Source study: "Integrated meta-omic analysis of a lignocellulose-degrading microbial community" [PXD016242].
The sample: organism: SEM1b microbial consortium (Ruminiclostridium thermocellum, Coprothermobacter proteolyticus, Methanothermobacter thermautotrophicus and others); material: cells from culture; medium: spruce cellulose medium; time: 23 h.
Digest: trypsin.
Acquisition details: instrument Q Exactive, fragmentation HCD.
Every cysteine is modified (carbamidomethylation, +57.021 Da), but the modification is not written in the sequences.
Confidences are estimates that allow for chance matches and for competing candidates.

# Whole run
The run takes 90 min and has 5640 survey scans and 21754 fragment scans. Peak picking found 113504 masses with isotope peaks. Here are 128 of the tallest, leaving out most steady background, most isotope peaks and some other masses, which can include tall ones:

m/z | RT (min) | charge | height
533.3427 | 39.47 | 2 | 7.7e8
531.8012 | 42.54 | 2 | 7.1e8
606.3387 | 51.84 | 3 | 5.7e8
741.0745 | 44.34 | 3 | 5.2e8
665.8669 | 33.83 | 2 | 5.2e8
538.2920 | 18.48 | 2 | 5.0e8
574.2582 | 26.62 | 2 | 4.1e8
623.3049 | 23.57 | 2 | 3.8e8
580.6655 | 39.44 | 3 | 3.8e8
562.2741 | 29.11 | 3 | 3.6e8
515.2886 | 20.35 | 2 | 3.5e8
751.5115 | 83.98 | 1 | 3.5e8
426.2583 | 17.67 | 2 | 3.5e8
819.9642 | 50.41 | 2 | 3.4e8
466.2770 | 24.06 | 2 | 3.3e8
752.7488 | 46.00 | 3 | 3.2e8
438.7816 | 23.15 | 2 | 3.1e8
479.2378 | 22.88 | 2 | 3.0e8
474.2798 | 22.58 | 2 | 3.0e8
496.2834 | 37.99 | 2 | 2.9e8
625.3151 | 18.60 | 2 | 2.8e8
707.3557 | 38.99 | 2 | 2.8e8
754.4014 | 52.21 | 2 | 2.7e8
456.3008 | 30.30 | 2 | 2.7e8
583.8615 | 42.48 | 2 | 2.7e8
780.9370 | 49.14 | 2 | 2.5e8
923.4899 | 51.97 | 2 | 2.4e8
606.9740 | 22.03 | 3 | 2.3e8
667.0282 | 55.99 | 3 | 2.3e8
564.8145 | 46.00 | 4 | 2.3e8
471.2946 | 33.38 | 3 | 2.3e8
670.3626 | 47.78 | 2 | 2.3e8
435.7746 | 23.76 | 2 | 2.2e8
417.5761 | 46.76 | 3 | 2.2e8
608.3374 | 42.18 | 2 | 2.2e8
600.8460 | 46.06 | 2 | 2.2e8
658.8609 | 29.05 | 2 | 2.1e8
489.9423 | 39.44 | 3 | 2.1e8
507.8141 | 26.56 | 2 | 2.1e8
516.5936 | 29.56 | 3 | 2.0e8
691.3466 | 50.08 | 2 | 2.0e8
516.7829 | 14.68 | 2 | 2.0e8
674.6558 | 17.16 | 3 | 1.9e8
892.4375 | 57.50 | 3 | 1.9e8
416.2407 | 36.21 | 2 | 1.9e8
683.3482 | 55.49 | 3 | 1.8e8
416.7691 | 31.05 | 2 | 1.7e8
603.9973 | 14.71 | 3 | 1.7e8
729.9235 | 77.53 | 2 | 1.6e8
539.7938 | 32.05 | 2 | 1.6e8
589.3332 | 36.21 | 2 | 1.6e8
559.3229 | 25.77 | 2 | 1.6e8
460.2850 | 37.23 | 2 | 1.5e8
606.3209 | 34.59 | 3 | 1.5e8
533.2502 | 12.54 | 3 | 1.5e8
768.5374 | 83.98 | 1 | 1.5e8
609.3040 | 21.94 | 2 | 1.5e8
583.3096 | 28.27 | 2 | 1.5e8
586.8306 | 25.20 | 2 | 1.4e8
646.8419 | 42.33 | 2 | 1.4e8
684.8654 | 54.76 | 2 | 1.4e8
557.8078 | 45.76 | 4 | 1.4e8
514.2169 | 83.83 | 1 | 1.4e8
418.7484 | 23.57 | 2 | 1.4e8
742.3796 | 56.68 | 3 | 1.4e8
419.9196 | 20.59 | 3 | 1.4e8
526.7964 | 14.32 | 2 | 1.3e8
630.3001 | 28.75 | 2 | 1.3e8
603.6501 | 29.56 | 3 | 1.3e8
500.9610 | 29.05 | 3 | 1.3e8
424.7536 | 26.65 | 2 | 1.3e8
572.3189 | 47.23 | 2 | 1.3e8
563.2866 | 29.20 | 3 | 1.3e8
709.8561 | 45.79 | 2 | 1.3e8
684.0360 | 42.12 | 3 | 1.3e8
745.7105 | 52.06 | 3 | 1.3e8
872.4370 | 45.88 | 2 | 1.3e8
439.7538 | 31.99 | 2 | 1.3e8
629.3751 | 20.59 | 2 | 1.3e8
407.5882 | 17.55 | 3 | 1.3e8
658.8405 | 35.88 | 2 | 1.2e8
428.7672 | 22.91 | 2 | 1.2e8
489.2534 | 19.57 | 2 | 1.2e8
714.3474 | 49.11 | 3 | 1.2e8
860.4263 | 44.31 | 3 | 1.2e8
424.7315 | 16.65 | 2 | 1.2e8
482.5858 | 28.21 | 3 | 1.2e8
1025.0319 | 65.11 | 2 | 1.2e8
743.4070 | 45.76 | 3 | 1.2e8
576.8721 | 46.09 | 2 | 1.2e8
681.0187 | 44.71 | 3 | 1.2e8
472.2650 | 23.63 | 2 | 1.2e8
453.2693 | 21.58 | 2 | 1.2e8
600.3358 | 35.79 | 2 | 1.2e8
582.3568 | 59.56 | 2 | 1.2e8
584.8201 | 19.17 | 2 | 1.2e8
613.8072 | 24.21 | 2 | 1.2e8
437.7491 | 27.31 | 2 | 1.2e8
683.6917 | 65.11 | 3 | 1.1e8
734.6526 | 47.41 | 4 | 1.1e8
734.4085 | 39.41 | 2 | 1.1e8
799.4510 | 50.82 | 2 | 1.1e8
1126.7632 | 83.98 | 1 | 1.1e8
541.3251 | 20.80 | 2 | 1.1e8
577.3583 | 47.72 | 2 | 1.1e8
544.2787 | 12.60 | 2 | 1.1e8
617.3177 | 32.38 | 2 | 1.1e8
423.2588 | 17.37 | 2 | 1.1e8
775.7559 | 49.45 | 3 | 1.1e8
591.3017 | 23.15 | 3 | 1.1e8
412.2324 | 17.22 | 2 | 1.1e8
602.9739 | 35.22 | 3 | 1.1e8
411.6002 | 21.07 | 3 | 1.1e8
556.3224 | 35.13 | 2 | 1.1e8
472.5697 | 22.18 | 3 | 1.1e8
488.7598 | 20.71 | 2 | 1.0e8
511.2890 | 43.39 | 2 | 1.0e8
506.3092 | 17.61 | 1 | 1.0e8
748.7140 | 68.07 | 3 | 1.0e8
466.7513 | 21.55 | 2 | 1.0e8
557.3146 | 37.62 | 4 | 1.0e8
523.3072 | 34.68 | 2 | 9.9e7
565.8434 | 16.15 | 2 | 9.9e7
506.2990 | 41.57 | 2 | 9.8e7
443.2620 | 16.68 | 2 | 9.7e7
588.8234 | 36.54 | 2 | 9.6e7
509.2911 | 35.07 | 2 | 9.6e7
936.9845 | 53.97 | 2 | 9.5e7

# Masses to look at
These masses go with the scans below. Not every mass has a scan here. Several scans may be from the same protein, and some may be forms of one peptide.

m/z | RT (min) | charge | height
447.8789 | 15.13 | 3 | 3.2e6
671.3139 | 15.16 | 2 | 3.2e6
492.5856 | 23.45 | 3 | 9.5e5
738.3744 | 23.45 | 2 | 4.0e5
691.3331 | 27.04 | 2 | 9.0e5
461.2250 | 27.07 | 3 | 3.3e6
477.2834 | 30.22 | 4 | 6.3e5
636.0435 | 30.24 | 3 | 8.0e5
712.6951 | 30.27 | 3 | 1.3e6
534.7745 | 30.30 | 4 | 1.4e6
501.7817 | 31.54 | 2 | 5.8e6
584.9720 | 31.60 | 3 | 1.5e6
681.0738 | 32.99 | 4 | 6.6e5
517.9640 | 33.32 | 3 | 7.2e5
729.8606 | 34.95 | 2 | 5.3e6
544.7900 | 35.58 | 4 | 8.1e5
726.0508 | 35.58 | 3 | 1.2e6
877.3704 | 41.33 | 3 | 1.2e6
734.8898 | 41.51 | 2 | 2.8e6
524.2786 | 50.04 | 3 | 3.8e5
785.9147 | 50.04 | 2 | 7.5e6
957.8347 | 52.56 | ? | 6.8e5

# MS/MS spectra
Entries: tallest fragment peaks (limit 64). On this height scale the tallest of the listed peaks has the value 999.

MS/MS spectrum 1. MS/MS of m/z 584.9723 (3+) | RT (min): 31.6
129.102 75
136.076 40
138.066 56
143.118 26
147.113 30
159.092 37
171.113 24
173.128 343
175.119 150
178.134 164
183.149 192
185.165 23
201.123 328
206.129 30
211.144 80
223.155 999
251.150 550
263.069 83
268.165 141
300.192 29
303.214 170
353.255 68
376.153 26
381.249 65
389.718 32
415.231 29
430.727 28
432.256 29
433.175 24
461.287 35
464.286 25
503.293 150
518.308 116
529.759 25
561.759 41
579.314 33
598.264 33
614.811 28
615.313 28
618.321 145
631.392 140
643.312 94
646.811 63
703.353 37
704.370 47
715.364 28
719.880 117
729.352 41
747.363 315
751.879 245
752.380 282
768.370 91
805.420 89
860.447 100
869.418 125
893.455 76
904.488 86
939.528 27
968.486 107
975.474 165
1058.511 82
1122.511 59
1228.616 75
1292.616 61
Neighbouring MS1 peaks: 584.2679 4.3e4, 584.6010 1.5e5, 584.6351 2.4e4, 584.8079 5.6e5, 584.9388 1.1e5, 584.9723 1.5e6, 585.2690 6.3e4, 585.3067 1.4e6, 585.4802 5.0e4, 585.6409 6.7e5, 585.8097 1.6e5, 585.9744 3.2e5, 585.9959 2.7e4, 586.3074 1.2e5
Best match: HIPLGLM(ox)DIEDAEKR [confident, 99%]
Source protein: Probable D-serine dehydratase (dsdA, B5Y6G7, Coprothermobacter proteolyticus)
Peak annotations:
129.102 75 unassigned
136.076 40 unassigned
138.066 56 unassigned
143.118 26 int(LG-CO)
147.113 30 unassigned
159.092 37 unassigned
171.113 24 int(LG)
173.128 343 unassigned
175.119 150 y1
178.134 164 unassigned
183.149 192 int(IP-CO)
185.165 23 unassigned
201.123 328 unassigned
206.129 30 unassigned
211.144 80 int(IP)
223.155 999 a2
251.150 550 b2
263.069 83 int(M(ox)D)
268.165 141 int(PLG)
300.192 29 unassigned
303.214 170 y2
353.255 68 unassigned
376.153 26 int(LM(ox)D)
381.249 65 int(IPLG)
389.718 32 b7++
415.231 29 y3-NH3
430.727 28 y7++
432.256 29 y3
433.175 24 int(GLM(ox)D)
461.287 35 b4
464.286 25 unassigned
503.293 150 y4
518.308 116 b5
529.759 25 y9-CH4SO++
561.759 41 y9++
579.314 33 unassigned
598.264 33 unassigned
614.811 28 y11-CH4SO++
615.313 28 y11-CH4SO++ M+1
618.321 145 y5
631.392 140 b6
643.312 94 int(PLGLM(ox)D)
646.811 63 y11++
703.353 37 y12++
704.370 47 unassigned
715.364 28 unassigned
719.880 117 y13-CH4SO++
729.352 41 y6-H2O
747.363 315 y6
751.879 245 y13++
752.380 282 y13++ M+1
768.370 91 unassigned
805.420 89 unassigned
860.447 100 y7
869.418 125 unassigned
893.455 76 b8
904.488 86 unassigned
939.528 27 unassigned
968.486 107 unassigned
975.474 165 y8
1058.511 82 y9-CH4SO
1122.511 59 y9
1228.616 75 y11-CH4SO
1292.616 61 y11
Probable co-eluting peptide: TVVTGIEM(ox)FR/2 at m/z 584.81, with b2 201.123, b3 300.192, y4 598.264, y6 768.370, y7 869.418, y8 968.486

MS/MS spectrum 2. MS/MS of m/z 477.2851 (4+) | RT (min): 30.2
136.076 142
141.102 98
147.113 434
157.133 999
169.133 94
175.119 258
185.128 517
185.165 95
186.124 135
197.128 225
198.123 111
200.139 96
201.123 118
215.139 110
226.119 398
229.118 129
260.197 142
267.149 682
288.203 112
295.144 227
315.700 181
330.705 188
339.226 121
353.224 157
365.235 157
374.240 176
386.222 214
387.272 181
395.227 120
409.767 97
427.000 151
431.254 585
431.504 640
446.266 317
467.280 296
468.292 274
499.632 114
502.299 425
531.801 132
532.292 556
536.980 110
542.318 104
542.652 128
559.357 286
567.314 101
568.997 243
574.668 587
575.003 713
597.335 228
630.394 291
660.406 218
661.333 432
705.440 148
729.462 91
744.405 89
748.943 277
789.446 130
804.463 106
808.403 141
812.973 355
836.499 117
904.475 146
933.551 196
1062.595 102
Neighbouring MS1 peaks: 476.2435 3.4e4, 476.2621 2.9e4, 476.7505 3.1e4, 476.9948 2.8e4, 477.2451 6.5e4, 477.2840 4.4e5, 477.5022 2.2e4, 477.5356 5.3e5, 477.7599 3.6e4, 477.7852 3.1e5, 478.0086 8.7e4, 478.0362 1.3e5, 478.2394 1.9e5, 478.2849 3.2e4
Best match: LAPQIRPLLDETGKNLK [confident, 99%]
Source protein: Probable D-serine dehydratase (dsdA, B5Y6G7, Coprothermobacter proteolyticus)
Peak annotations:
136.076 142 unassigned
141.102 98 unassigned
147.113 434 y1
157.133 999 a2
169.133 94 unassigned
175.119 258 unassigned
185.128 517 b2
185.165 95 unassigned
186.124 135 unassigned
197.128 225 unassigned
198.123 111 unassigned
200.139 96 unassigned
201.123 118 unassigned
215.139 110 unassigned
226.119 398 unassigned
229.118 129 unassigned
260.197 142 y2
267.149 682 unassigned
288.203 112 unassigned
295.144 227 unassigned
315.700 181 unassigned
330.705 188 y6++
339.226 121 unassigned
353.224 157 unassigned
365.235 157 unassigned
374.240 176 y3
386.222 214 y7-H2O++
387.272 181 unassigned
395.227 120 y7++
409.767 97 unassigned
427.000 151 unassigned
431.254 585 y15++++
431.504 640 y15++++ M+1
446.266 317 unassigned
467.280 296 unassigned
468.292 274 unassigned
499.632 114 y13+++
502.299 425 unassigned
531.801 132 unassigned
532.292 556 unassigned
536.980 110 unassigned
542.318 104 y14+++
542.652 128 y14+++ M+1
559.357 286 y5
567.314 101 unassigned
568.997 243 unassigned
574.668 587 y15+++
575.003 713 y15+++ M+1
597.335 228 unassigned
630.394 291 unassigned
660.406 218 y6
661.333 432 unassigned
705.440 148 int(PQIRPL)
729.462 91 unassigned
744.405 89 unassigned
748.943 277 y13++
789.446 130 y7
804.463 106 y14-NH3++
808.403 141 unassigned
812.973 355 y14++
836.499 117 unassigned
904.475 146 y8
933.551 196 unassigned
1062.595 102 unassigned

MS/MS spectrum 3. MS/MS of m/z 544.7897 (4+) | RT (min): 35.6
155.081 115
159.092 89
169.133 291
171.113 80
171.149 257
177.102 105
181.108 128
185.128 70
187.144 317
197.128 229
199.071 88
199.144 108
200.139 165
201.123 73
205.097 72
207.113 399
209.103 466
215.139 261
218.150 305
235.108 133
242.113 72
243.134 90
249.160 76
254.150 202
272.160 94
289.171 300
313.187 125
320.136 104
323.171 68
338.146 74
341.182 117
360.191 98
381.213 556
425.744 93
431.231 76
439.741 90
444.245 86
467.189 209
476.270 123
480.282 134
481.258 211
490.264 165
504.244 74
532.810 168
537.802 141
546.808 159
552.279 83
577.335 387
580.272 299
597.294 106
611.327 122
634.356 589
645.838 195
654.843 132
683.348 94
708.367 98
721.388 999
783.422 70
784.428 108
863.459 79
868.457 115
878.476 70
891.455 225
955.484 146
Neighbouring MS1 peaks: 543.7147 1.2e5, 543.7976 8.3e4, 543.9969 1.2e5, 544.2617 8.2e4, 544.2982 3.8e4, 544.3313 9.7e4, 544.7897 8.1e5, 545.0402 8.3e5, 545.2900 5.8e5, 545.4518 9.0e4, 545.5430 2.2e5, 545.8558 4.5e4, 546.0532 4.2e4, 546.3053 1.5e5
Best match: HAEELKGITLESFSGPVYAK [confident, 99%]
Source protein: Probable D-serine dehydratase (dsdA, B5Y6G7, Coprothermobacter proteolyticus)
Peak annotations:
155.081 115 int(GP)
159.092 89 unassigned
169.133 291 int(PV-CO)
171.113 80 int(GI)
171.149 257 unassigned
177.102 105 unassigned
181.108 128 a2
185.128 70 unassigned
187.144 317 int(IT-CO)
197.128 229 int(PV)
199.071 88 unassigned
199.144 108 unassigned
200.139 165 y2-H2O
201.123 73 y2-NH3
205.097 72 unassigned
207.113 399 int(SF-CO)
209.103 466 b2
215.139 261 int(IT)
218.150 305 y2
235.108 133 int(SF)
242.113 72 int(SGP)
243.134 90 int(EL)
249.160 76 unassigned
254.150 202 int(GPV)
272.160 94 int(GIT)
289.171 300 y5++
313.187 125 unassigned
320.136 104 b3-H2O
323.171 68 unassigned
338.146 74 b3
341.182 117 int(SGPV)
360.191 98 int(PVY)
381.213 556 y3
425.744 93 unassigned
431.231 76 b8-NH3++
439.741 90 b8++
444.245 86 unassigned
467.189 209 b4
476.270 123 unassigned
480.282 134 y4
481.258 211 b9-H2O++
490.264 165 b9++
504.244 74 unassigned
532.810 168 unassigned
537.802 141 b10-H2O++
546.808 159 b10++
552.279 83 a5
577.335 387 y5
580.272 299 b5
597.294 106 unassigned
611.327 122 b11++
634.356 589 y6
645.838 195 b12-H2O++
654.843 132 b12++
683.348 94 unassigned
708.367 98 b6
721.388 999 y7
783.422 70 unassigned
784.428 108 unassigned
863.459 79 unassigned
868.457 115 y8
878.476 70 b8
891.455 225 unassigned
955.484 146 y9

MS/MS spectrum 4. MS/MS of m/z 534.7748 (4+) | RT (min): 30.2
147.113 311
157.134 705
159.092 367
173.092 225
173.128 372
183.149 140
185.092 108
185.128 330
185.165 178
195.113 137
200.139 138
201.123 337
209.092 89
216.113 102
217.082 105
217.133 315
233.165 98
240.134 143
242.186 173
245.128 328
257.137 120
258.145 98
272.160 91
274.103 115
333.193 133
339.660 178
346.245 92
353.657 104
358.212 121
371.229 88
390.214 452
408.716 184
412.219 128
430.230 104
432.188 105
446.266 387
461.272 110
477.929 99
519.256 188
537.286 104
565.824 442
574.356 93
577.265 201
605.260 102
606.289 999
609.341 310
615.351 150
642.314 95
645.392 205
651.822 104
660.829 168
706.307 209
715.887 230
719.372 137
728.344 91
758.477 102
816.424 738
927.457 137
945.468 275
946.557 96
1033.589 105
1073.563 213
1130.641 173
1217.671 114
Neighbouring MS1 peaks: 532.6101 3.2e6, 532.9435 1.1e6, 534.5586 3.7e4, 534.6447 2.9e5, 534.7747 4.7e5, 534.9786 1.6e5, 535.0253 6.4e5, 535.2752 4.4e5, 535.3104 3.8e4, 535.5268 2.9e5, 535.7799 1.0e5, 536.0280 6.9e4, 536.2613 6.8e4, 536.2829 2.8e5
Best match: TAKEM(ox)EPFLKEPLSEGWK [confident, 99%]
Source protein: Putative creatinine amidohydrolase (Cst_c10320, L7VIX2, Thermoclostridium stercorarium)
Peak annotations:
147.113 311 y1
157.134 705 unassigned
159.092 367 Imm-W
173.092 225 b2
173.128 372 int(LS-CO)
183.149 140 unassigned
185.092 108 unassigned
185.128 330 unassigned
185.165 178 unassigned
195.113 137 unassigned
200.139 138 int(AK)
201.123 337 int(LS)
209.092 89 unassigned
216.113 102 unassigned
217.082 105 int(SE)
217.133 315 int(PF-CO)
233.165 98 unassigned
240.134 143 int(KE-H2O)
242.186 173 int(LK)
245.128 328 int(PF)
257.137 120 unassigned
258.145 98 int(KE)
272.160 91 unassigned
274.103 115 int(SEG)
333.193 133 y2
339.660 178 unassigned
346.245 92 unassigned
353.657 104 b6++
358.212 121 int(PFL)
371.229 88 int(LKE)
390.214 452 y3
408.716 184 y7++
412.219 128 b4-H2O
430.230 104 b4
432.188 105 unassigned
446.266 387 unassigned
461.272 110 unassigned
477.929 99 unassigned
519.256 188 y4
537.286 104 y9++
565.824 442 unassigned
574.356 93 unassigned
577.265 201 b5
605.260 102 unassigned
606.289 999 y5
609.341 310 unassigned
615.351 150 int(PFLKE)
642.314 95 b6-CH4SO
645.392 205 unassigned
651.822 104 b11-H2O++
660.829 168 b11++
706.307 209 b6
715.887 230 y12++
719.372 137 y6
728.344 91 unassigned
758.477 102 unassigned
816.424 738 y7
927.457 137 y8-H2O
945.468 275 y8
946.557 96 unassigned
1033.589 105 unassigned
1073.563 213 y9
1130.641 173 unassigned
1217.671 114 unassigned

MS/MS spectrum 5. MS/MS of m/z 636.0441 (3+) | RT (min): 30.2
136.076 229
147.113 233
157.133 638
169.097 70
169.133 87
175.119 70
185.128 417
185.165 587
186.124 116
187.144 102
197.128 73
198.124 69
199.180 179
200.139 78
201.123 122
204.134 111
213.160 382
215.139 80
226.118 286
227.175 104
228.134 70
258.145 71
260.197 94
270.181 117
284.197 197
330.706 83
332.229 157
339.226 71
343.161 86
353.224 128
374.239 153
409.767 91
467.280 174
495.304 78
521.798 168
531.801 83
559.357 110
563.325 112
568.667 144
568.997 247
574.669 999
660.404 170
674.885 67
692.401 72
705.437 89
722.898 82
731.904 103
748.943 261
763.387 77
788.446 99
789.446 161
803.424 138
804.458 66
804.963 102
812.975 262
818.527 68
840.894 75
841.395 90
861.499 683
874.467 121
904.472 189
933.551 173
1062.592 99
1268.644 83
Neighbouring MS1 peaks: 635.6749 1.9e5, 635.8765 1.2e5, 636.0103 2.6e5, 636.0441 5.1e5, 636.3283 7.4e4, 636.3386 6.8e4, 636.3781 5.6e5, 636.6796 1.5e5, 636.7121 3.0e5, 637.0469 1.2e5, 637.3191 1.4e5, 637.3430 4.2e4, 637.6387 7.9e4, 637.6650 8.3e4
Same neutral mass as scan 2, in a different charge state and at about the same time. Shared peaks include scan 2's y5, y6, y6++, y7, y8, y13++, y14++ and y15+++.
Best match: LAPQIRPLLDETGKNLK [confident, 99%]
Source protein: Probable D-serine dehydratase (dsdA, B5Y6G7, Coprothermobacter proteolyticus)
Peak annotations:
136.076 229 unassigned
147.113 233 y1
157.133 638 a2
169.097 70 unassigned
169.133 87 unassigned
175.119 70 unassigned
185.128 417 b2
185.165 587 unassigned
186.124 116 unassigned
187.144 102 unassigned
197.128 73 unassigned
198.124 69 unassigned
199.180 179 unassigned
200.139 78 unassigned
201.123 122 unassigned
204.134 111 unassigned
213.160 382 unassigned
215.139 80 unassigned
226.118 286 unassigned
227.175 104 unassigned
228.134 70 unassigned
258.145 71 unassigned
260.197 94 y2
270.181 117 unassigned
284.197 197 unassigned
330.706 83 y6++
332.229 157 unassigned
339.226 71 unassigned
343.161 86 unassigned
353.224 128 unassigned
374.239 153 y3
409.767 91 unassigned
467.280 174 unassigned
495.304 78 int(PQIR)
521.798 168 unassigned
531.801 83 unassigned
559.357 110 y5
563.325 112 unassigned
568.667 144 unassigned
568.997 247 unassigned
574.669 999 y15+++
660.404 170 y6
674.885 67 unassigned
692.401 72 y12++
705.437 89 int(PQIRPL)
722.898 82 unassigned
731.904 103 unassigned
748.943 261 y13++
763.387 77 unassigned
788.446 99 unassigned
789.446 161 y7
803.424 138 unassigned
804.458 66 y14-NH3++
804.963 102 y14-NH3++ M+1
812.975 262 y14++
818.527 68 unassigned
840.894 75 unassigned
841.395 90 unassigned
861.499 683 y15++
874.467 121 unassigned
904.472 189 y8
933.551 173 unassigned
1062.592 99 unassigned
1268.644 83 unassigned

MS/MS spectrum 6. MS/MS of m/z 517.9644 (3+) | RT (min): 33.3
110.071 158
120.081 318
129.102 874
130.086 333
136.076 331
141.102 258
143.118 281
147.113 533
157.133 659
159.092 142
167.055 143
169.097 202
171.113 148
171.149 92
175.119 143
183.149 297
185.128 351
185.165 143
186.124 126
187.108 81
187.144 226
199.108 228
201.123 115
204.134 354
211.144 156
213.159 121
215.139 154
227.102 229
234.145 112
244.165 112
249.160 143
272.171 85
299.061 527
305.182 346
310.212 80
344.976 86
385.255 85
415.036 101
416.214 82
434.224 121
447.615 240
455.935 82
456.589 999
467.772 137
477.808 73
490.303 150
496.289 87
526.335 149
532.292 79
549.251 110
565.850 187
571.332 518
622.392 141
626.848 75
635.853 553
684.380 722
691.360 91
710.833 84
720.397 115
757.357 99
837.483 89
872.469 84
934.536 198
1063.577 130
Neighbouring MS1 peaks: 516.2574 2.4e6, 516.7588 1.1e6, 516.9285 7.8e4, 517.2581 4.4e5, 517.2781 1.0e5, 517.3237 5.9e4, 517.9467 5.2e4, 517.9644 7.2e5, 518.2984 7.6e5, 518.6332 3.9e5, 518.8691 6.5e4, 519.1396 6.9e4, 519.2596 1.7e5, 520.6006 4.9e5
Relative to scan 5, the neutral mass is about 354.24 Da lighter. Shared peaks include scan 5's b2 and y1. Shifted by that mass, divided by the ion's charge: that scan's y14++ to 635.853 (y11++ here), y15++ to 684.380 (y12++ here), y15+++ to 456.589 (y12+++ here).
Best match: LAPQ(deam)IRPLLDETGK [confident, 99%]
Source protein: Probable D-serine dehydratase (dsdA, B5Y6G7, Coprothermobacter proteolyticus)
Peak annotations:
110.071 158 unassigned
120.081 318 unassigned
129.102 874 y1-H2O
130.086 333 y1-NH3
136.076 331 unassigned
141.102 258 unassigned
143.118 281 unassigned
147.113 533 y1
157.133 659 a2
159.092 142 unassigned
167.055 143 unassigned
169.097 202 unassigned
171.113 148 unassigned
171.149 92 unassigned
175.119 143 unassigned
183.149 297 unassigned
185.128 351 b2
185.165 143 unassigned
186.124 126 y2-H2O
187.108 81 y2-NH3
187.144 226 unassigned
199.108 228 unassigned
201.123 115 unassigned
204.134 354 y2
211.144 156 unassigned
213.159 121 unassigned
215.139 154 unassigned
227.102 229 unassigned
234.145 112 unassigned
244.165 112 unassigned
249.160 143 unassigned
272.171 85 unassigned
299.061 527 unassigned
305.182 346 y3
310.212 80 unassigned
344.976 86 unassigned
385.255 85 unassigned
415.036 101 unassigned
416.214 82 y4-H2O
434.224 121 y4
447.615 240 unassigned
455.935 82 unassigned
456.589 999 y12+++
467.772 137 unassigned
477.808 73 unassigned
490.303 150 unassigned
496.289 87 int(PQ(deam)IR)
526.335 149 unassigned
532.292 79 unassigned
549.251 110 y5
565.850 187 unassigned
571.332 518 y10++
622.392 141 unassigned
626.848 75 y11-H2O++
635.853 553 y11++
684.380 722 y12++
691.360 91 unassigned
710.833 84 unassigned
720.397 115 unassigned
757.357 99 unassigned
837.483 89 unassigned
872.469 84 y8
934.536 198 unassigned
1063.577 130 unassigned

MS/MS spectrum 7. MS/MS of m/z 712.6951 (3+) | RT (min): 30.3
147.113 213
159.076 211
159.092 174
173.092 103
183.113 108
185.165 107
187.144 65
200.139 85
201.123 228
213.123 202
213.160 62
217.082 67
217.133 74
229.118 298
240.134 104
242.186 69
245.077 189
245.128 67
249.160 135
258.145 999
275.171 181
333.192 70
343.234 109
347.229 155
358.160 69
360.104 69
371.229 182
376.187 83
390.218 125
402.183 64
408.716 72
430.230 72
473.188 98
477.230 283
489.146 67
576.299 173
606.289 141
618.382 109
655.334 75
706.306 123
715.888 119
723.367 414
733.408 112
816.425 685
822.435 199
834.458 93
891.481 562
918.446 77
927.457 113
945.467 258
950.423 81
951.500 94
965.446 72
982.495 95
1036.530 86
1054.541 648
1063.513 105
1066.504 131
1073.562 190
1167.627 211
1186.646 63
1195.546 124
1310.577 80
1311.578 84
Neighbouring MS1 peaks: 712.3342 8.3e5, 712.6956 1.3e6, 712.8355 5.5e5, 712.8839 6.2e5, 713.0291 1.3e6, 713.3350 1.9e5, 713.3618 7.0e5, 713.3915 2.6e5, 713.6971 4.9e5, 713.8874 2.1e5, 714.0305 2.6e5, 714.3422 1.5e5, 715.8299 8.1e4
The same neutral mass as scan 4, at another charge and at about the same time. Recurring here: that scan's y2, y3, y5, y7, y7++, y8, y9 and y12++.
Best match: TAKEM(ox)EPFLKEPLSEGWK [confident, 99%]
Source protein: Putative creatinine amidohydrolase (Cst_c10320, L7VIX2, Thermoclostridium stercorarium)
Peak annotations:
147.113 213 y1
159.076 211 unassigned
159.092 174 Imm-W
173.092 103 b2
183.113 108 unassigned
185.165 107 unassigned
187.144 65 unassigned
200.139 85 unassigned
201.123 228 unassigned
213.123 202 unassigned
213.160 62 unassigned
217.082 67 unassigned
217.133 74 unassigned
229.118 298 unassigned
240.134 104 unassigned
242.186 69 unassigned
245.077 189 unassigned
245.128 67 unassigned
249.160 135 unassigned
258.145 999 unassigned
275.171 181 unassigned
333.192 70 y2
343.234 109 unassigned
347.229 155 unassigned
358.160 69 unassigned
360.104 69 unassigned
371.229 182 int(LKE)
376.187 83 unassigned
390.218 125 y3
402.183 64 b7++
408.716 72 y7++
430.230 72 b4
473.188 98 unassigned
477.230 283 unassigned
489.146 67 unassigned
576.299 173 unassigned
606.289 141 y5
618.382 109 unassigned
655.334 75 y16+++
706.306 123 b6
715.888 119 y12++
723.367 414 unassigned
733.408 112 unassigned
816.425 685 y7
822.435 199 unassigned
834.458 93 unassigned
891.481 562 unassigned
918.446 77 y15++
927.457 113 y8-H2O
945.467 258 y8
950.423 81 b8
951.500 94 unassigned
965.446 72 unassigned
982.495 95 y16++
1036.530 86 unassigned
1054.541 648 unassigned
1063.513 105 b9
1066.504 131 unassigned
1073.562 190 y9
1167.627 211 unassigned
1186.646 63 y10
1195.546 124 unassigned
1310.577 80 unassigned
1311.578 84 unassigned

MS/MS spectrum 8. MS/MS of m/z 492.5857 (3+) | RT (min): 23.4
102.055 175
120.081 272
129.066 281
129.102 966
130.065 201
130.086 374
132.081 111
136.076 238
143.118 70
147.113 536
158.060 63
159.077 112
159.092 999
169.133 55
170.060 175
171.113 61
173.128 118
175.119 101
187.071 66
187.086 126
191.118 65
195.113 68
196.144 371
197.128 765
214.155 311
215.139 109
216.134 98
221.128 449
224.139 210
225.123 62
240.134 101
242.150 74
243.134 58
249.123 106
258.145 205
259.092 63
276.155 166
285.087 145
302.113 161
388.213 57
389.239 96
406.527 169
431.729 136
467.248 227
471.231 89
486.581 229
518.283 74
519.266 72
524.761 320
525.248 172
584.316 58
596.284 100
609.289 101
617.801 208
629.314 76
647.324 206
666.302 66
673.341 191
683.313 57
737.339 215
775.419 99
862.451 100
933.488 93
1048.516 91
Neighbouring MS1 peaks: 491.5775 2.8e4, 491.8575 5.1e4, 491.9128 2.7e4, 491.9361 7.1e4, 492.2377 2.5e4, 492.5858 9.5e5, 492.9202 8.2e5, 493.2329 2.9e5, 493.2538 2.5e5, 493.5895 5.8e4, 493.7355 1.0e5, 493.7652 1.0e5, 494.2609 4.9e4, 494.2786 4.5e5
Best match: QIWDASKEEIEK [confident, 99%]
Source protein: Putative creatinine amidohydrolase (Cst_c10320, L7VIX2, Thermoclostridium stercorarium)
Peak annotations:
102.055 175 Imm-E
120.081 272 unassigned
129.066 281 unassigned
129.102 966 y1-H2O
130.065 201 unassigned
130.086 374 y1-NH3
132.081 111 unassigned
136.076 238 unassigned
143.118 70 unassigned
147.113 536 y1
158.060 63 unassigned
159.077 112 int(AS)
159.092 999 Imm-W
169.133 55 unassigned
170.060 175 unassigned
171.113 61 unassigned
173.128 118 unassigned
175.119 101 unassigned
187.071 66 int(DA)
187.086 126 unassigned
191.118 65 unassigned
195.113 68 unassigned
196.144 371 unassigned
197.128 765 unassigned
214.155 311 a2
215.139 109 int(EI-CO)
216.134 98 int(SK)
221.128 449 unassigned
224.139 210 b2-H2O
225.123 62 b2-NH3
240.134 101 unassigned
242.150 74 b2
243.134 58 int(EI)
249.123 106 unassigned
258.145 205 y2-H2O
259.092 63 int(EE)
276.155 166 y2
285.087 145 unassigned
302.113 161 int(WD)
388.213 57 y6++
389.239 96 y3
406.527 169 unassigned
431.729 136 y7++
467.248 227 y8++
471.231 89 unassigned
486.581 229 p-H2O+++
518.283 74 y4
519.266 72 unassigned
524.761 320 y9++
525.248 172 b4-H2O
584.316 58 unassigned
596.284 100 b5-H2O
609.289 101 y10-NH3++
617.801 208 y10++
629.314 76 y5-H2O
647.324 206 y5
666.302 66 unassigned
673.341 191 unassigned
683.313 57 b6-H2O
737.339 215 unassigned
775.419 99 y6
862.451 100 y7
933.488 93 y8
1048.516 91 y9

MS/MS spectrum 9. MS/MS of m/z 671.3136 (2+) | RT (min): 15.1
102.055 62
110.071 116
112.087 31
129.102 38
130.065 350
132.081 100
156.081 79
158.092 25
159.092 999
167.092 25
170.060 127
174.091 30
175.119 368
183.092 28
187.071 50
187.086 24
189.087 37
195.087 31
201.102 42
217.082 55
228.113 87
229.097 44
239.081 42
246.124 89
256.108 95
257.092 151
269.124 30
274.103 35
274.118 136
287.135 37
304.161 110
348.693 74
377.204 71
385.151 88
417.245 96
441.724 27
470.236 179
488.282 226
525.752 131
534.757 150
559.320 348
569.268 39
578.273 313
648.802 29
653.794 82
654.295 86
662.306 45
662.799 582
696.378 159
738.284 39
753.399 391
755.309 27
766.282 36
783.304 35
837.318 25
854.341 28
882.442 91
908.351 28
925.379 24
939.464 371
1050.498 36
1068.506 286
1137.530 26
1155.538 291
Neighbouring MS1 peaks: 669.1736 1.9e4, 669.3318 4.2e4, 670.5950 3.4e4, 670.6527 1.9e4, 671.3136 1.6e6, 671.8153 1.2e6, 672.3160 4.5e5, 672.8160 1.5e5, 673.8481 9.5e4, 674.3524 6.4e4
Best match: WSEGEGHAAIER [confident, 99%]
Source protein: Putative creatinine amidohydrolase (Cst_c10320, L7VIX2, Thermoclostridium stercorarium)
Peak annotations:
102.055 62 Imm-E
110.071 116 Imm-H
112.087 31 Imm-R-NH3
129.102 38 unassigned
130.065 350 unassigned
132.081 100 unassigned
156.081 79 unassigned
158.092 25 y1-NH3
159.092 999 Imm-W
167.092 25 int(GH-CO)
170.060 127 unassigned
174.091 30 unassigned
175.119 368 y1
183.092 28 unassigned
187.071 50 int(EG)
187.086 24 unassigned
189.087 37 int(SE-CO)
195.087 31 int(GH)
201.102 42 unassigned
217.082 55 int(SE)
228.113 87 unassigned
229.097 44 unassigned
239.081 42 unassigned
246.124 89 a2
256.108 95 b2-H2O
257.092 151 unassigned
269.124 30 unassigned
274.103 35 int(SEG)
274.118 136 b2
287.135 37 y2-NH3
304.161 110 y2
348.693 74 y6++
377.204 71 y7++
385.151 88 b3-H2O
417.245 96 y3
441.724 27 y8++
470.236 179 y9++
488.282 226 y4
525.752 131 y10-H2O++
534.757 150 y10++
559.320 348 y5
569.268 39 y11-H2O++
578.273 313 y11++
648.802 29 unassigned
653.794 82 unassigned
654.295 86 unassigned
662.306 45 p-H2O++
662.799 582 p-NH3++
696.378 159 y6
738.284 39 unassigned
753.399 391 y7
755.309 27 a7
766.282 36 unassigned
783.304 35 b7
837.318 25 unassigned
854.341 28 b8
882.442 91 y8
908.351 28 unassigned
925.379 24 b9
939.464 371 y9
1050.498 36 y10-H2O
1068.506 286 y10
1137.530 26 y11-H2O
1155.538 291 y11

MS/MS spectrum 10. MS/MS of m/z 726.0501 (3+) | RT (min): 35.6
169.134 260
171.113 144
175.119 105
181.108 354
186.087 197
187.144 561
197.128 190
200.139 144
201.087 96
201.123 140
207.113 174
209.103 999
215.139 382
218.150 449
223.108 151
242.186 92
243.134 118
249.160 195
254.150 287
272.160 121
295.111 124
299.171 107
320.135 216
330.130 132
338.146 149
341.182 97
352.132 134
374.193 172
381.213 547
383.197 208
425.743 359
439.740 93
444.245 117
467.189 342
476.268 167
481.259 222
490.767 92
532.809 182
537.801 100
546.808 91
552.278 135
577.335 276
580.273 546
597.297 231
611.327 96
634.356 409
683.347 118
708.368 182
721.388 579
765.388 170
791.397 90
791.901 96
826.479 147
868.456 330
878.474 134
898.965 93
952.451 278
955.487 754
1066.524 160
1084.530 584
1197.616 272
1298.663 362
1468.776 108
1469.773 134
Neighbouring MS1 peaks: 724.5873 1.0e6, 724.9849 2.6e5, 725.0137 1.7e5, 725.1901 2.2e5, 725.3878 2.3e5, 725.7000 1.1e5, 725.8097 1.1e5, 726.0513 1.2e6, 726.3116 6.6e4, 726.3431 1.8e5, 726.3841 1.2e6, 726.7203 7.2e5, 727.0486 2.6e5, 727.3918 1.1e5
The same neutral mass as scan 3, at another charge and at about the same time. The peaks in common include that scan's b11++, y2, y3, y5, y6, y7, y8 and y9.
Best match: HAEELKGITLESFSGPVYAK [confident, 99%]
Source protein: Probable D-serine dehydratase (dsdA, B5Y6G7, Coprothermobacter proteolyticus)
Peak annotations:
169.134 260 int(PV-CO)
171.113 144 int(GI)
175.119 105 unassigned
181.108 354 a2
186.087 197 unassigned
187.144 561 int(IT-CO)
197.128 190 int(PV)
200.139 144 y2-H2O
201.087 96 int(AE)
201.123 140 y2-NH3
207.113 174 unassigned
209.103 999 b2
215.139 382 int(IT)
218.150 449 y2
223.108 151 unassigned
242.186 92 int(LK)
243.134 118 int(EL)
249.160 195 unassigned
254.150 287 int(GPV)
272.160 121 int(GIT)
295.111 124 unassigned
299.171 107 unassigned
320.135 216 b3-H2O
330.130 132 int(AEE)
338.146 149 b3
341.182 97 int(SGPV)
352.132 134 unassigned
374.193 172 b7-H2O++
381.213 547 y3
383.197 208 b7++
425.743 359 unassigned
439.740 93 b8++
444.245 117 unassigned
467.189 342 b4
476.268 167 unassigned
481.259 222 b9-H2O++
490.767 92 unassigned
532.809 182 unassigned
537.801 100 b10-H2O++
546.808 91 b10++
552.278 135 a5
577.335 276 y5
580.273 546 b5
597.297 231 unassigned
611.327 96 b11++
634.356 409 y6
683.347 118 unassigned
708.368 182 b6
721.388 579 y7
765.388 170 b7
791.397 90 b15-H2O++
791.901 96 b15-H2O++ M+1
826.479 147 unassigned
868.456 330 y8
878.474 134 b8
898.965 93 unassigned
952.451 278 unassigned
955.487 754 y9
1066.524 160 y10-H2O
1084.530 584 y10
1197.616 272 y11
1298.663 362 y12
1468.776 108 y14
1469.773 134 y14 M+1

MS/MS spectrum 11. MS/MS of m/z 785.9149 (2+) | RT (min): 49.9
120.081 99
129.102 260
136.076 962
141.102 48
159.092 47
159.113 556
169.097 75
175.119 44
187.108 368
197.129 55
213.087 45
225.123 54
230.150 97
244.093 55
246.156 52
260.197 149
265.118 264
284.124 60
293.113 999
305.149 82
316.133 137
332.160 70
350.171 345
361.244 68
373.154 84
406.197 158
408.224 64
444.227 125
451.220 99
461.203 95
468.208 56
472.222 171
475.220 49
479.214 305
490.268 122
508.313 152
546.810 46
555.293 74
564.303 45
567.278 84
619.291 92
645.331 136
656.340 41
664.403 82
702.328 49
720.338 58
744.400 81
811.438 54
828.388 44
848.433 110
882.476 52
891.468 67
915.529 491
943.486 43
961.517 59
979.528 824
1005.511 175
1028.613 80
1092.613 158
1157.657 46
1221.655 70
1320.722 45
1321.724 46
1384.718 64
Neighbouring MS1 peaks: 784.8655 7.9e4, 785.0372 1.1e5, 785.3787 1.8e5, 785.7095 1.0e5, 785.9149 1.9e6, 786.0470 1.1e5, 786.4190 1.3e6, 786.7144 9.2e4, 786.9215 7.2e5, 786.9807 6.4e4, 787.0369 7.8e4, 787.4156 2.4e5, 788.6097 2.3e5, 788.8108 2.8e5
Best match: SVYELPAM(ox)GVFTKL [confident, 99%]
Source protein: Putative creatinine amidohydrolase (Cst_c10320, L7VIX2, Thermoclostridium stercorarium)
Peak annotations:
120.081 99 Imm-F
129.102 260 unassigned
136.076 962 Imm-Y
141.102 48 unassigned
159.092 47 unassigned
159.113 556 a2
169.097 75 b2-H2O
175.119 44 unassigned
187.108 368 b2
197.129 55 unassigned
213.087 45 unassigned
225.123 54 unassigned
230.150 97 int(TK)
244.093 55 unassigned
246.156 52 unassigned
260.197 149 y2
265.118 264 int(YE-CO)
284.124 60 unassigned
293.113 999 int(YE)
305.149 82 unassigned
316.133 137 int(PAM(ox))
332.160 70 b3-H2O
350.171 345 b3
361.244 68 y3
373.154 84 int(PAM(ox)G)
406.197 158 int(YEL)
408.224 64 unassigned
444.227 125 unassigned
451.220 99 a4
461.203 95 b4-H2O
468.208 56 unassigned
472.222 171 int(PAM(ox)GV)
475.220 49 unassigned
479.214 305 b4
490.268 122 y9++
508.313 152 y4
546.810 46 y10++
555.293 74 unassigned
564.303 45 unassigned
567.278 84 unassigned
619.291 92 int(PAM(ox)GVF)
645.331 136 unassigned
656.340 41 unassigned
664.403 82 y6
702.328 49 unassigned
720.338 58 unassigned
744.400 81 unassigned
811.438 54 y7
828.388 44 unassigned
848.433 110 unassigned
882.476 52 y8
891.468 67 unassigned
915.529 491 y9-CH4SO
943.486 43 unassigned
961.517 59 y9-H2O
979.528 824 y9
1005.511 175 unassigned
1028.613 80 y10-CH4SO
1092.613 158 y10
1157.657 46 y11-CH4SO
1221.655 70 y11
1320.722 45 y12-CH4SO
1321.724 46 y12-CH4SO M+1
1384.718 64 y12

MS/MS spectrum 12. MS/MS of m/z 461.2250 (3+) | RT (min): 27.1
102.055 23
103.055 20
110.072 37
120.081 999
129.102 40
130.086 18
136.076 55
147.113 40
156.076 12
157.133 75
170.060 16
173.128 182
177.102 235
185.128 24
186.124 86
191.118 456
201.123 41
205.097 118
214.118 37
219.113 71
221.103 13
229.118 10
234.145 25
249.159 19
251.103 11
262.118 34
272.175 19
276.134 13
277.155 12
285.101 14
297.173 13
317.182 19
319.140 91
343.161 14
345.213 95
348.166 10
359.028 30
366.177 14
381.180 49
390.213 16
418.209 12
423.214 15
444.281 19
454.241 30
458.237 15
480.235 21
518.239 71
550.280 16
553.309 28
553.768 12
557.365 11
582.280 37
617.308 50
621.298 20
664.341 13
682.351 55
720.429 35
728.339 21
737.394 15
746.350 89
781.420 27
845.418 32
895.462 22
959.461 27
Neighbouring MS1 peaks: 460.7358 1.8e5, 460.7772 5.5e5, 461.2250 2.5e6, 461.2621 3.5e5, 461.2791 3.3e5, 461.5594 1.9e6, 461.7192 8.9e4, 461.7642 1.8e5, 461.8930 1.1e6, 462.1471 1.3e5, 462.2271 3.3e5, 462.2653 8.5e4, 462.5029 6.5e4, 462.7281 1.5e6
Best match: AFGFNVEVHM(ox)SK [confident, 99%]
Source protein: Probable D-serine dehydratase (dsdA, B5Y6G7, Coprothermobacter proteolyticus)
Peak annotations:
102.055 23 Imm-E
103.055 20 unassigned
110.072 37 Imm-H
120.081 999 Imm-F
129.102 40 y1-H2O
130.086 18 y1-NH3
136.076 55 unassigned
147.113 40 y1
156.076 12 unassigned
157.133 75 unassigned
170.060 16 unassigned
173.128 182 unassigned
177.102 235 int(FG-CO)
185.128 24 unassigned
186.124 86 int(NV-CO)
191.118 456 a2
201.123 41 int(VE-CO)
205.097 118 int(FG)
214.118 37 int(NV)
219.113 71 b2
221.103 13 unassigned
229.118 10 int(VE)
234.145 25 y2
249.159 19 unassigned
251.103 11 unassigned
262.118 34 int(FN)
272.175 19 unassigned
276.134 13 b3
277.155 12 unassigned
285.101 14 int(HM(ox))
297.173 13 unassigned
317.182 19 y3-CH4SO
319.140 91 int(GFN)
343.161 14 int(NVE)
345.213 95 unassigned
348.166 10 int(EVH-H2O)
359.028 30 unassigned
366.177 14 int(EVH)
381.180 49 y3
390.213 16 unassigned
418.209 12 int(GFNV)
423.214 15 y7++
444.281 19 unassigned
454.241 30 y4-CH4SO
458.237 15 unassigned
480.235 21 y8++
518.239 71 y4
550.280 16 y10-CH4SO++
553.309 28 y5-CH4SO
553.768 12 y9++
557.365 11 unassigned
582.280 37 y10++
617.308 50 y5
621.298 20 unassigned
664.341 13 unassigned
682.351 55 y6-CH4SO
720.429 35 unassigned
728.339 21 y6-H2O
737.394 15 unassigned
746.350 89 y6
781.420 27 y7-CH4SO
845.418 32 y7
895.462 22 y8-CH4SO
959.461 27 y8

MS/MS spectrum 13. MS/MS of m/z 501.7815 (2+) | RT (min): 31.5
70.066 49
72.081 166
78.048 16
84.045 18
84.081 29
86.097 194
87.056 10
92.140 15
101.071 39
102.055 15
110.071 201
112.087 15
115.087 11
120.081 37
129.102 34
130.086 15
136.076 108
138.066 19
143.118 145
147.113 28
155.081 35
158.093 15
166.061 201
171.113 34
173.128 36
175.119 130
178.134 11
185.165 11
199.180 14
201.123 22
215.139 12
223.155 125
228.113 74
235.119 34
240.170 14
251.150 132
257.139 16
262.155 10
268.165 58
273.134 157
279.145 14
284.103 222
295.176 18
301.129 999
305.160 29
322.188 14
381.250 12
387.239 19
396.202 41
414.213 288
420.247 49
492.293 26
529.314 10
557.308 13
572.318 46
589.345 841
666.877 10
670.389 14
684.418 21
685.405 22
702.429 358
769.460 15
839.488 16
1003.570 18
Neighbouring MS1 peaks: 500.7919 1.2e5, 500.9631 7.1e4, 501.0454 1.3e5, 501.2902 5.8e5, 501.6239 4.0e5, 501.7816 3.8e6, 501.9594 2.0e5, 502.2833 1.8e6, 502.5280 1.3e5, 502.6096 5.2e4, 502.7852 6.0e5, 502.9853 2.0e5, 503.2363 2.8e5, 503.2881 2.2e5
Best match: YHLPGIFR [confident, 99%]
Source protein: Putative creatinine amidohydrolase (Cst_c10320, L7VIX2, Thermoclostridium stercorarium)
Peak annotations:
70.066 49 Imm-P
72.081 166 unassigned
78.048 16 unassigned
84.045 18 unassigned
84.081 29 unassigned
86.097 194 Imm-L/I
87.056 10 unassigned
92.140 15 unassigned
101.071 39 unassigned
102.055 15 unassigned
110.071 201 Imm-H
112.087 15 Imm-R-NH3
115.087 11 unassigned
120.081 37 Imm-F
129.102 34 unassigned
130.086 15 unassigned
136.076 108 Imm-Y
138.066 19 unassigned
143.118 145 int(GI-CO)
147.113 28 unassigned
155.081 35 int(PG)
158.093 15 y1-NH3
166.061 201 unassigned
171.113 34 int(GI)
173.128 36 unassigned
175.119 130 y1
178.134 11 unassigned
185.165 11 unassigned
199.180 14 unassigned
201.123 22 unassigned
215.139 12 unassigned
223.155 125 int(HL-CO)
228.113 74 unassigned
235.119 34 unassigned
240.170 14 unassigned
251.150 132 int(HL)
257.139 16 unassigned
262.155 10 unassigned
268.165 58 int(LPG)
273.134 157 a2
279.145 14 unassigned
284.103 222 unassigned
295.176 18 y5++
301.129 999 b2
305.160 29 y2-NH3
322.188 14 y2
381.250 12 int(LPGI)
387.239 19 unassigned
396.202 41 b3-H2O
414.213 288 b3
420.247 49 y7++
492.293 26 y4
529.314 10 unassigned
557.308 13 unassigned
572.318 46 y5-NH3
589.345 841 y5
666.877 10 unassigned
670.389 14 unassigned
684.418 21 unassigned
685.405 22 y6-NH3
702.429 358 y6
769.460 15 unassigned
839.488 16 y7
1003.570 18 unassigned

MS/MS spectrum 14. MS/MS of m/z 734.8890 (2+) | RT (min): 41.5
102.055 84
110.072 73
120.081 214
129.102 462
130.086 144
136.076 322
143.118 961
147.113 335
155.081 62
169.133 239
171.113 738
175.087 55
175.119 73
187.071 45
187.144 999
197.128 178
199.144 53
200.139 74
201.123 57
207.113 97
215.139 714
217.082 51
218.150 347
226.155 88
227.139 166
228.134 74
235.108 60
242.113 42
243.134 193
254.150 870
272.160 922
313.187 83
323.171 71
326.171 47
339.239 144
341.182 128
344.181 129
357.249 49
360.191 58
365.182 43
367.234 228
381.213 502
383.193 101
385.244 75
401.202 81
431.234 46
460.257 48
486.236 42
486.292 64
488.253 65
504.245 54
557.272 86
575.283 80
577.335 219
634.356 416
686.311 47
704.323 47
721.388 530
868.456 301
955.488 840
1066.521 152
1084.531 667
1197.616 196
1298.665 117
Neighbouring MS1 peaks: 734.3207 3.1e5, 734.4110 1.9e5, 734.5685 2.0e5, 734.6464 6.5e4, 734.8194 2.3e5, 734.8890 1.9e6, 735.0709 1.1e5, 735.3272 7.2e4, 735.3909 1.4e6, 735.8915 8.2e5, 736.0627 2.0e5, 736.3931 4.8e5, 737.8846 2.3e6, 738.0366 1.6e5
Compared with scan 10, this peptide measures about 707.37 Da lighter. Shared peaks include scan 10's y5, y6, y7, y8, y9, y10, y11 and y12. Moved by the same mass: that scan's b8 to 171.113 (b2 here).
Best match: GITLESFSGPVYAK [confident, 99%]
Source protein: Probable D-serine dehydratase (dsdA, B5Y6G7, Coprothermobacter proteolyticus)
Peak annotations:
102.055 84 Imm-E
110.072 73 unassigned
120.081 214 Imm-F
129.102 462 y1-H2O
130.086 144 y1-NH3
136.076 322 Imm-Y
143.118 961 a2
147.113 335 y1
155.081 62 int(GP)
169.133 239 int(PV-CO)
171.113 738 b2
175.087 55 unassigned
175.119 73 unassigned
187.071 45 unassigned
187.144 999 int(IT-CO)
197.128 178 int(PV)
199.144 53 unassigned
200.139 74 y2-H2O
201.123 57 y2-NH3
207.113 97 int(SF-CO)
215.139 714 int(IT)
217.082 51 int(ES)
218.150 347 y2
226.155 88 unassigned
227.139 166 unassigned
228.134 74 unassigned
235.108 60 int(SF)
242.113 42 int(SGP)
243.134 193 int(LE)
254.150 870 b3-H2O
272.160 922 b3
313.187 83 unassigned
323.171 71 unassigned
326.171 47 int(TLE-H2O)
339.239 144 unassigned
341.182 128 int(SGPV)
344.181 129 int(TLE)
357.249 49 a4
360.191 58 int(PVY)
365.182 43 unassigned
367.234 228 b4-H2O
381.213 502 y3
383.193 101 unassigned
385.244 75 b4
401.202 81 unassigned
431.234 46 unassigned
460.257 48 unassigned
486.236 42 unassigned
486.292 64 unassigned
488.253 65 unassigned
504.245 54 unassigned
557.272 86 unassigned
575.283 80 unassigned
577.335 219 y5
634.356 416 y6
686.311 47 unassigned
704.323 47 unassigned
721.388 530 y7
868.456 301 y8
955.488 840 y9
1066.521 152 y10-H2O
1084.531 667 y10
1197.616 196 y11
1298.665 117 y12

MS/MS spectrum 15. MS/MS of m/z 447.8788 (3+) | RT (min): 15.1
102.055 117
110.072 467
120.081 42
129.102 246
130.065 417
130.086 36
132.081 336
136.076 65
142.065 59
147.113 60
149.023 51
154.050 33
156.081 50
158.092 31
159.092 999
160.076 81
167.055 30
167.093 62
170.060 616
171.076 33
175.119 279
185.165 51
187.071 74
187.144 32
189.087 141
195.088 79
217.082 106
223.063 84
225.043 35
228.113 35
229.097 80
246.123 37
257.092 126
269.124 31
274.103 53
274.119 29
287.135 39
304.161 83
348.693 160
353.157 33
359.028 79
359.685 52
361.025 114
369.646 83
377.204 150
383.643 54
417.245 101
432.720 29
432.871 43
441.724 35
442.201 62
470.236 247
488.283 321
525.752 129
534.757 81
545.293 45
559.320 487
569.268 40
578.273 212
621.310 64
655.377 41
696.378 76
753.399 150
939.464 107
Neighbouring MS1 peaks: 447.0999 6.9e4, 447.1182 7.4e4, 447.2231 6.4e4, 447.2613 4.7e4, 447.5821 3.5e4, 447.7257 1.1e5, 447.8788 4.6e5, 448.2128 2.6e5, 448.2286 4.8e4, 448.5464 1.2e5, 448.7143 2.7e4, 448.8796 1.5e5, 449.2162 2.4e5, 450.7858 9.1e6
The same neutral mass as scan 9, in a different charge state and at about the same time. The peaks in common include that scan's y6++, y7, y7++, y8++, y9, y9++, y10++ and y11++.
Best match: WSEGEGHAAIER [confident, 99%]
Source protein: Putative creatinine amidohydrolase (Cst_c10320, L7VIX2, Thermoclostridium stercorarium)
Peak annotations:
102.055 117 Imm-E
110.072 467 Imm-H
120.081 42 unassigned
129.102 246 unassigned
130.065 417 unassigned
130.086 36 unassigned
132.081 336 unassigned
136.076 65 unassigned
142.065 59 unassigned
147.113 60 unassigned
149.023 51 unassigned
154.050 33 unassigned
156.081 50 unassigned
158.092 31 y1-NH3
159.092 999 Imm-W
160.076 81 unassigned
167.055 30 unassigned
167.093 62 int(GH-CO)
170.060 616 unassigned
171.076 33 unassigned
175.119 279 y1
185.165 51 unassigned
187.071 74 int(EG)
187.144 32 unassigned
189.087 141 int(SE-CO)
195.088 79 int(GH)
217.082 106 int(SE)
223.063 84 unassigned
225.043 35 unassigned
228.113 35 unassigned
229.097 80 unassigned
246.123 37 a2
257.092 126 unassigned
269.124 31 unassigned
274.103 53 int(SEG)
274.119 29 b2
287.135 39 y2-NH3
304.161 83 y2
348.693 160 y6++
353.157 33 unassigned
359.028 79 unassigned
359.685 52 unassigned
361.025 114 unassigned
369.646 83 unassigned
377.204 150 y7++
383.643 54 unassigned
417.245 101 y3
432.720 29 y8-H2O++
432.871 43 unassigned
441.724 35 y8++
442.201 62 p-NH3+++
470.236 247 y9++
488.283 321 y4
525.752 129 y10-H2O++
534.757 81 y10++
545.293 45 unassigned
559.320 487 y5
569.268 40 y11-H2O++
578.273 212 y11++
621.310 64 unassigned
655.377 41 unassigned
696.378 76 y6
753.399 150 y7
939.464 107 y9

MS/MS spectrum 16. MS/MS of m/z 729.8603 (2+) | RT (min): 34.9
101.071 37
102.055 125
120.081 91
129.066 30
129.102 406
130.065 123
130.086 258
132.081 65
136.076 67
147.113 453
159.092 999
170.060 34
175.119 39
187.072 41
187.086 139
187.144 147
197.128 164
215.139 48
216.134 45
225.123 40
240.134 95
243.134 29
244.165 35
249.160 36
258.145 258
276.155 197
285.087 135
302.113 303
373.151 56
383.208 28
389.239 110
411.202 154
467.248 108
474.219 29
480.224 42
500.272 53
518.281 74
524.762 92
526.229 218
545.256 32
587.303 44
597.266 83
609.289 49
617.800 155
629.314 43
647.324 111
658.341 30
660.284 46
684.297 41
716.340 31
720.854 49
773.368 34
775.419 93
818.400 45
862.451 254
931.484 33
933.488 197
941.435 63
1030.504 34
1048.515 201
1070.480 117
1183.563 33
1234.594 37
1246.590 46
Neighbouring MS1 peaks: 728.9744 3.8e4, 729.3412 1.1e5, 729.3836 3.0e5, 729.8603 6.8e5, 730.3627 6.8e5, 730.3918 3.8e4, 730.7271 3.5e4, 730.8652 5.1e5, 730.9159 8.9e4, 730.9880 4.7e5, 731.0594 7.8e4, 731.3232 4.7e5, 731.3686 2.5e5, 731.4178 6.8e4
Against scan 8, this peptide measures about 17.03 Da lighter. Shared peaks include that scan's y5, y6, y7, y8, y8++, y9, y9++ and y10++. Shifted by that mass: that scan's b2 to 225.123.
Best match: (pyro)-QIWDASKEEIEK [confident, 99%]
Source protein: Putative creatinine amidohydrolase (Cst_c10320, L7VIX2, Thermoclostridium stercorarium)
Peak annotations:
101.071 37 Imm-Q
102.055 125 Imm-E
120.081 91 unassigned
129.066 30 unassigned
129.102 406 y1-H2O
130.065 123 unassigned
130.086 258 y1-NH3
132.081 65 unassigned
136.076 67 unassigned
147.113 453 y1
159.092 999 Imm-W
170.060 34 unassigned
175.119 39 unassigned
187.072 41 int(DA)
187.086 139 unassigned
187.144 147 unassigned
197.128 164 a2
215.139 48 int(EI-CO)
216.134 45 int(SK)
225.123 40 b2
240.134 95 unassigned
243.134 29 int(EI)
244.165 35 unassigned
249.160 36 unassigned
258.145 258 y2-H2O
276.155 197 y2
285.087 135 unassigned
302.113 303 int(WD)
373.151 56 int(WDA)
383.208 28 a3
389.239 110 y3
411.202 154 b3
467.248 108 y8++
474.219 29 int(SKEE)
480.224 42 unassigned
500.272 53 y4-H2O
518.281 74 y4
524.762 92 y9++
526.229 218 b4
545.256 32 unassigned
587.303 44 unassigned
597.266 83 b5
609.289 49 y10-NH3++
617.800 155 y10++
629.314 43 y5-H2O
647.324 111 y5
658.341 30 unassigned
660.284 46 unassigned
684.297 41 b6
716.340 31 unassigned
720.854 49 p-H2O++
773.368 34 unassigned
775.419 93 y6
818.400 45 unassigned
862.451 254 y7
931.484 33 unassigned
933.488 197 y8
941.435 63 b8
1030.504 34 y9-H2O
1048.515 201 y9
1070.480 117 b9
1183.563 33 b10
1234.594 37 y10
1246.590 46 unassigned

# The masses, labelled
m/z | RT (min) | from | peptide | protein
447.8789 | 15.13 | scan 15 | WSEGEGHAAIER | Putative creatinine amidohydrolase (L7VIX2)
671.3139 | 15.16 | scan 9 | WSEGEGHAAIER | Putative creatinine amidohydrolase (L7VIX2)
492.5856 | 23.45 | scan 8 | QIWDASKEEIEK | Putative creatinine amidohydrolase (L7VIX2)
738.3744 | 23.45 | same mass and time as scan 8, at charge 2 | QIWDASKEEIEK | Putative creatinine amidohydrolase (L7VIX2)
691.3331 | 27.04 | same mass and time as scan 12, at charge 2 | AFGFNVEVHM(ox)SK | dsdA
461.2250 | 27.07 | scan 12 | AFGFNVEVHM(ox)SK | dsdA
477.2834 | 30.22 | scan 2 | LAPQIRPLLDETGKNLK | dsdA
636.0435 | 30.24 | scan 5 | LAPQIRPLLDETGKNLK | dsdA
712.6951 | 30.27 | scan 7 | TAKEM(ox)EPFLKEPLSEGWK | Putative creatinine amidohydrolase (L7VIX2)
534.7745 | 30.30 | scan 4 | TAKEM(ox)EPFLKEPLSEGWK | Putative creatinine amidohydrolase (L7VIX2)
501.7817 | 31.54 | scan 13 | YHLPGIFR | Putative creatinine amidohydrolase (L7VIX2)
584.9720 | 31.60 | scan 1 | HIPLGLM(ox)DIEDAEKR | dsdA
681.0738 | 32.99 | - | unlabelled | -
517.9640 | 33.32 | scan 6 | LAPQ(deam)IRPLLDETGK | dsdA
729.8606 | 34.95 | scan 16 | (pyro)-QIWDASKEEIEK | Putative creatinine amidohydrolase (L7VIX2)
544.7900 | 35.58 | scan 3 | HAEELKGITLESFSGPVYAK | dsdA
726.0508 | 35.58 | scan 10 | HAEELKGITLESFSGPVYAK | dsdA
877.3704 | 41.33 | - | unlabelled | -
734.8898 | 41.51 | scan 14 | GITLESFSGPVYAK | dsdA
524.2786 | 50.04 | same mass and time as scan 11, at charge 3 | SVYELPAM(ox)GVFTKL | Putative creatinine amidohydrolase (L7VIX2)
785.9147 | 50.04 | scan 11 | SVYELPAM(ox)GVFTKL | Putative creatinine amidohydrolase (L7VIX2)
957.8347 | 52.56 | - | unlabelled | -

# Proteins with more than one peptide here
- Scans 1, 2, 3, 5, 6, 10, 12 and 14: 6 peptides of Probable D-serine dehydratase (dsdA, B5Y6G7, Coprothermobacter proteolyticus). These scans cover residues 33-47, 76-95, 170-181 and 244-260 of its 412 residues.
- Scans 4, 7, 8, 9, 11, 13, 15 and 16: 5 peptides of Putative creatinine amidohydrolase (Cst_c10320, L7VIX2, Thermoclostridium stercorarium). These scans cover residues 29-40, 191-198, 274-285 and 341-372 of its 372 residues.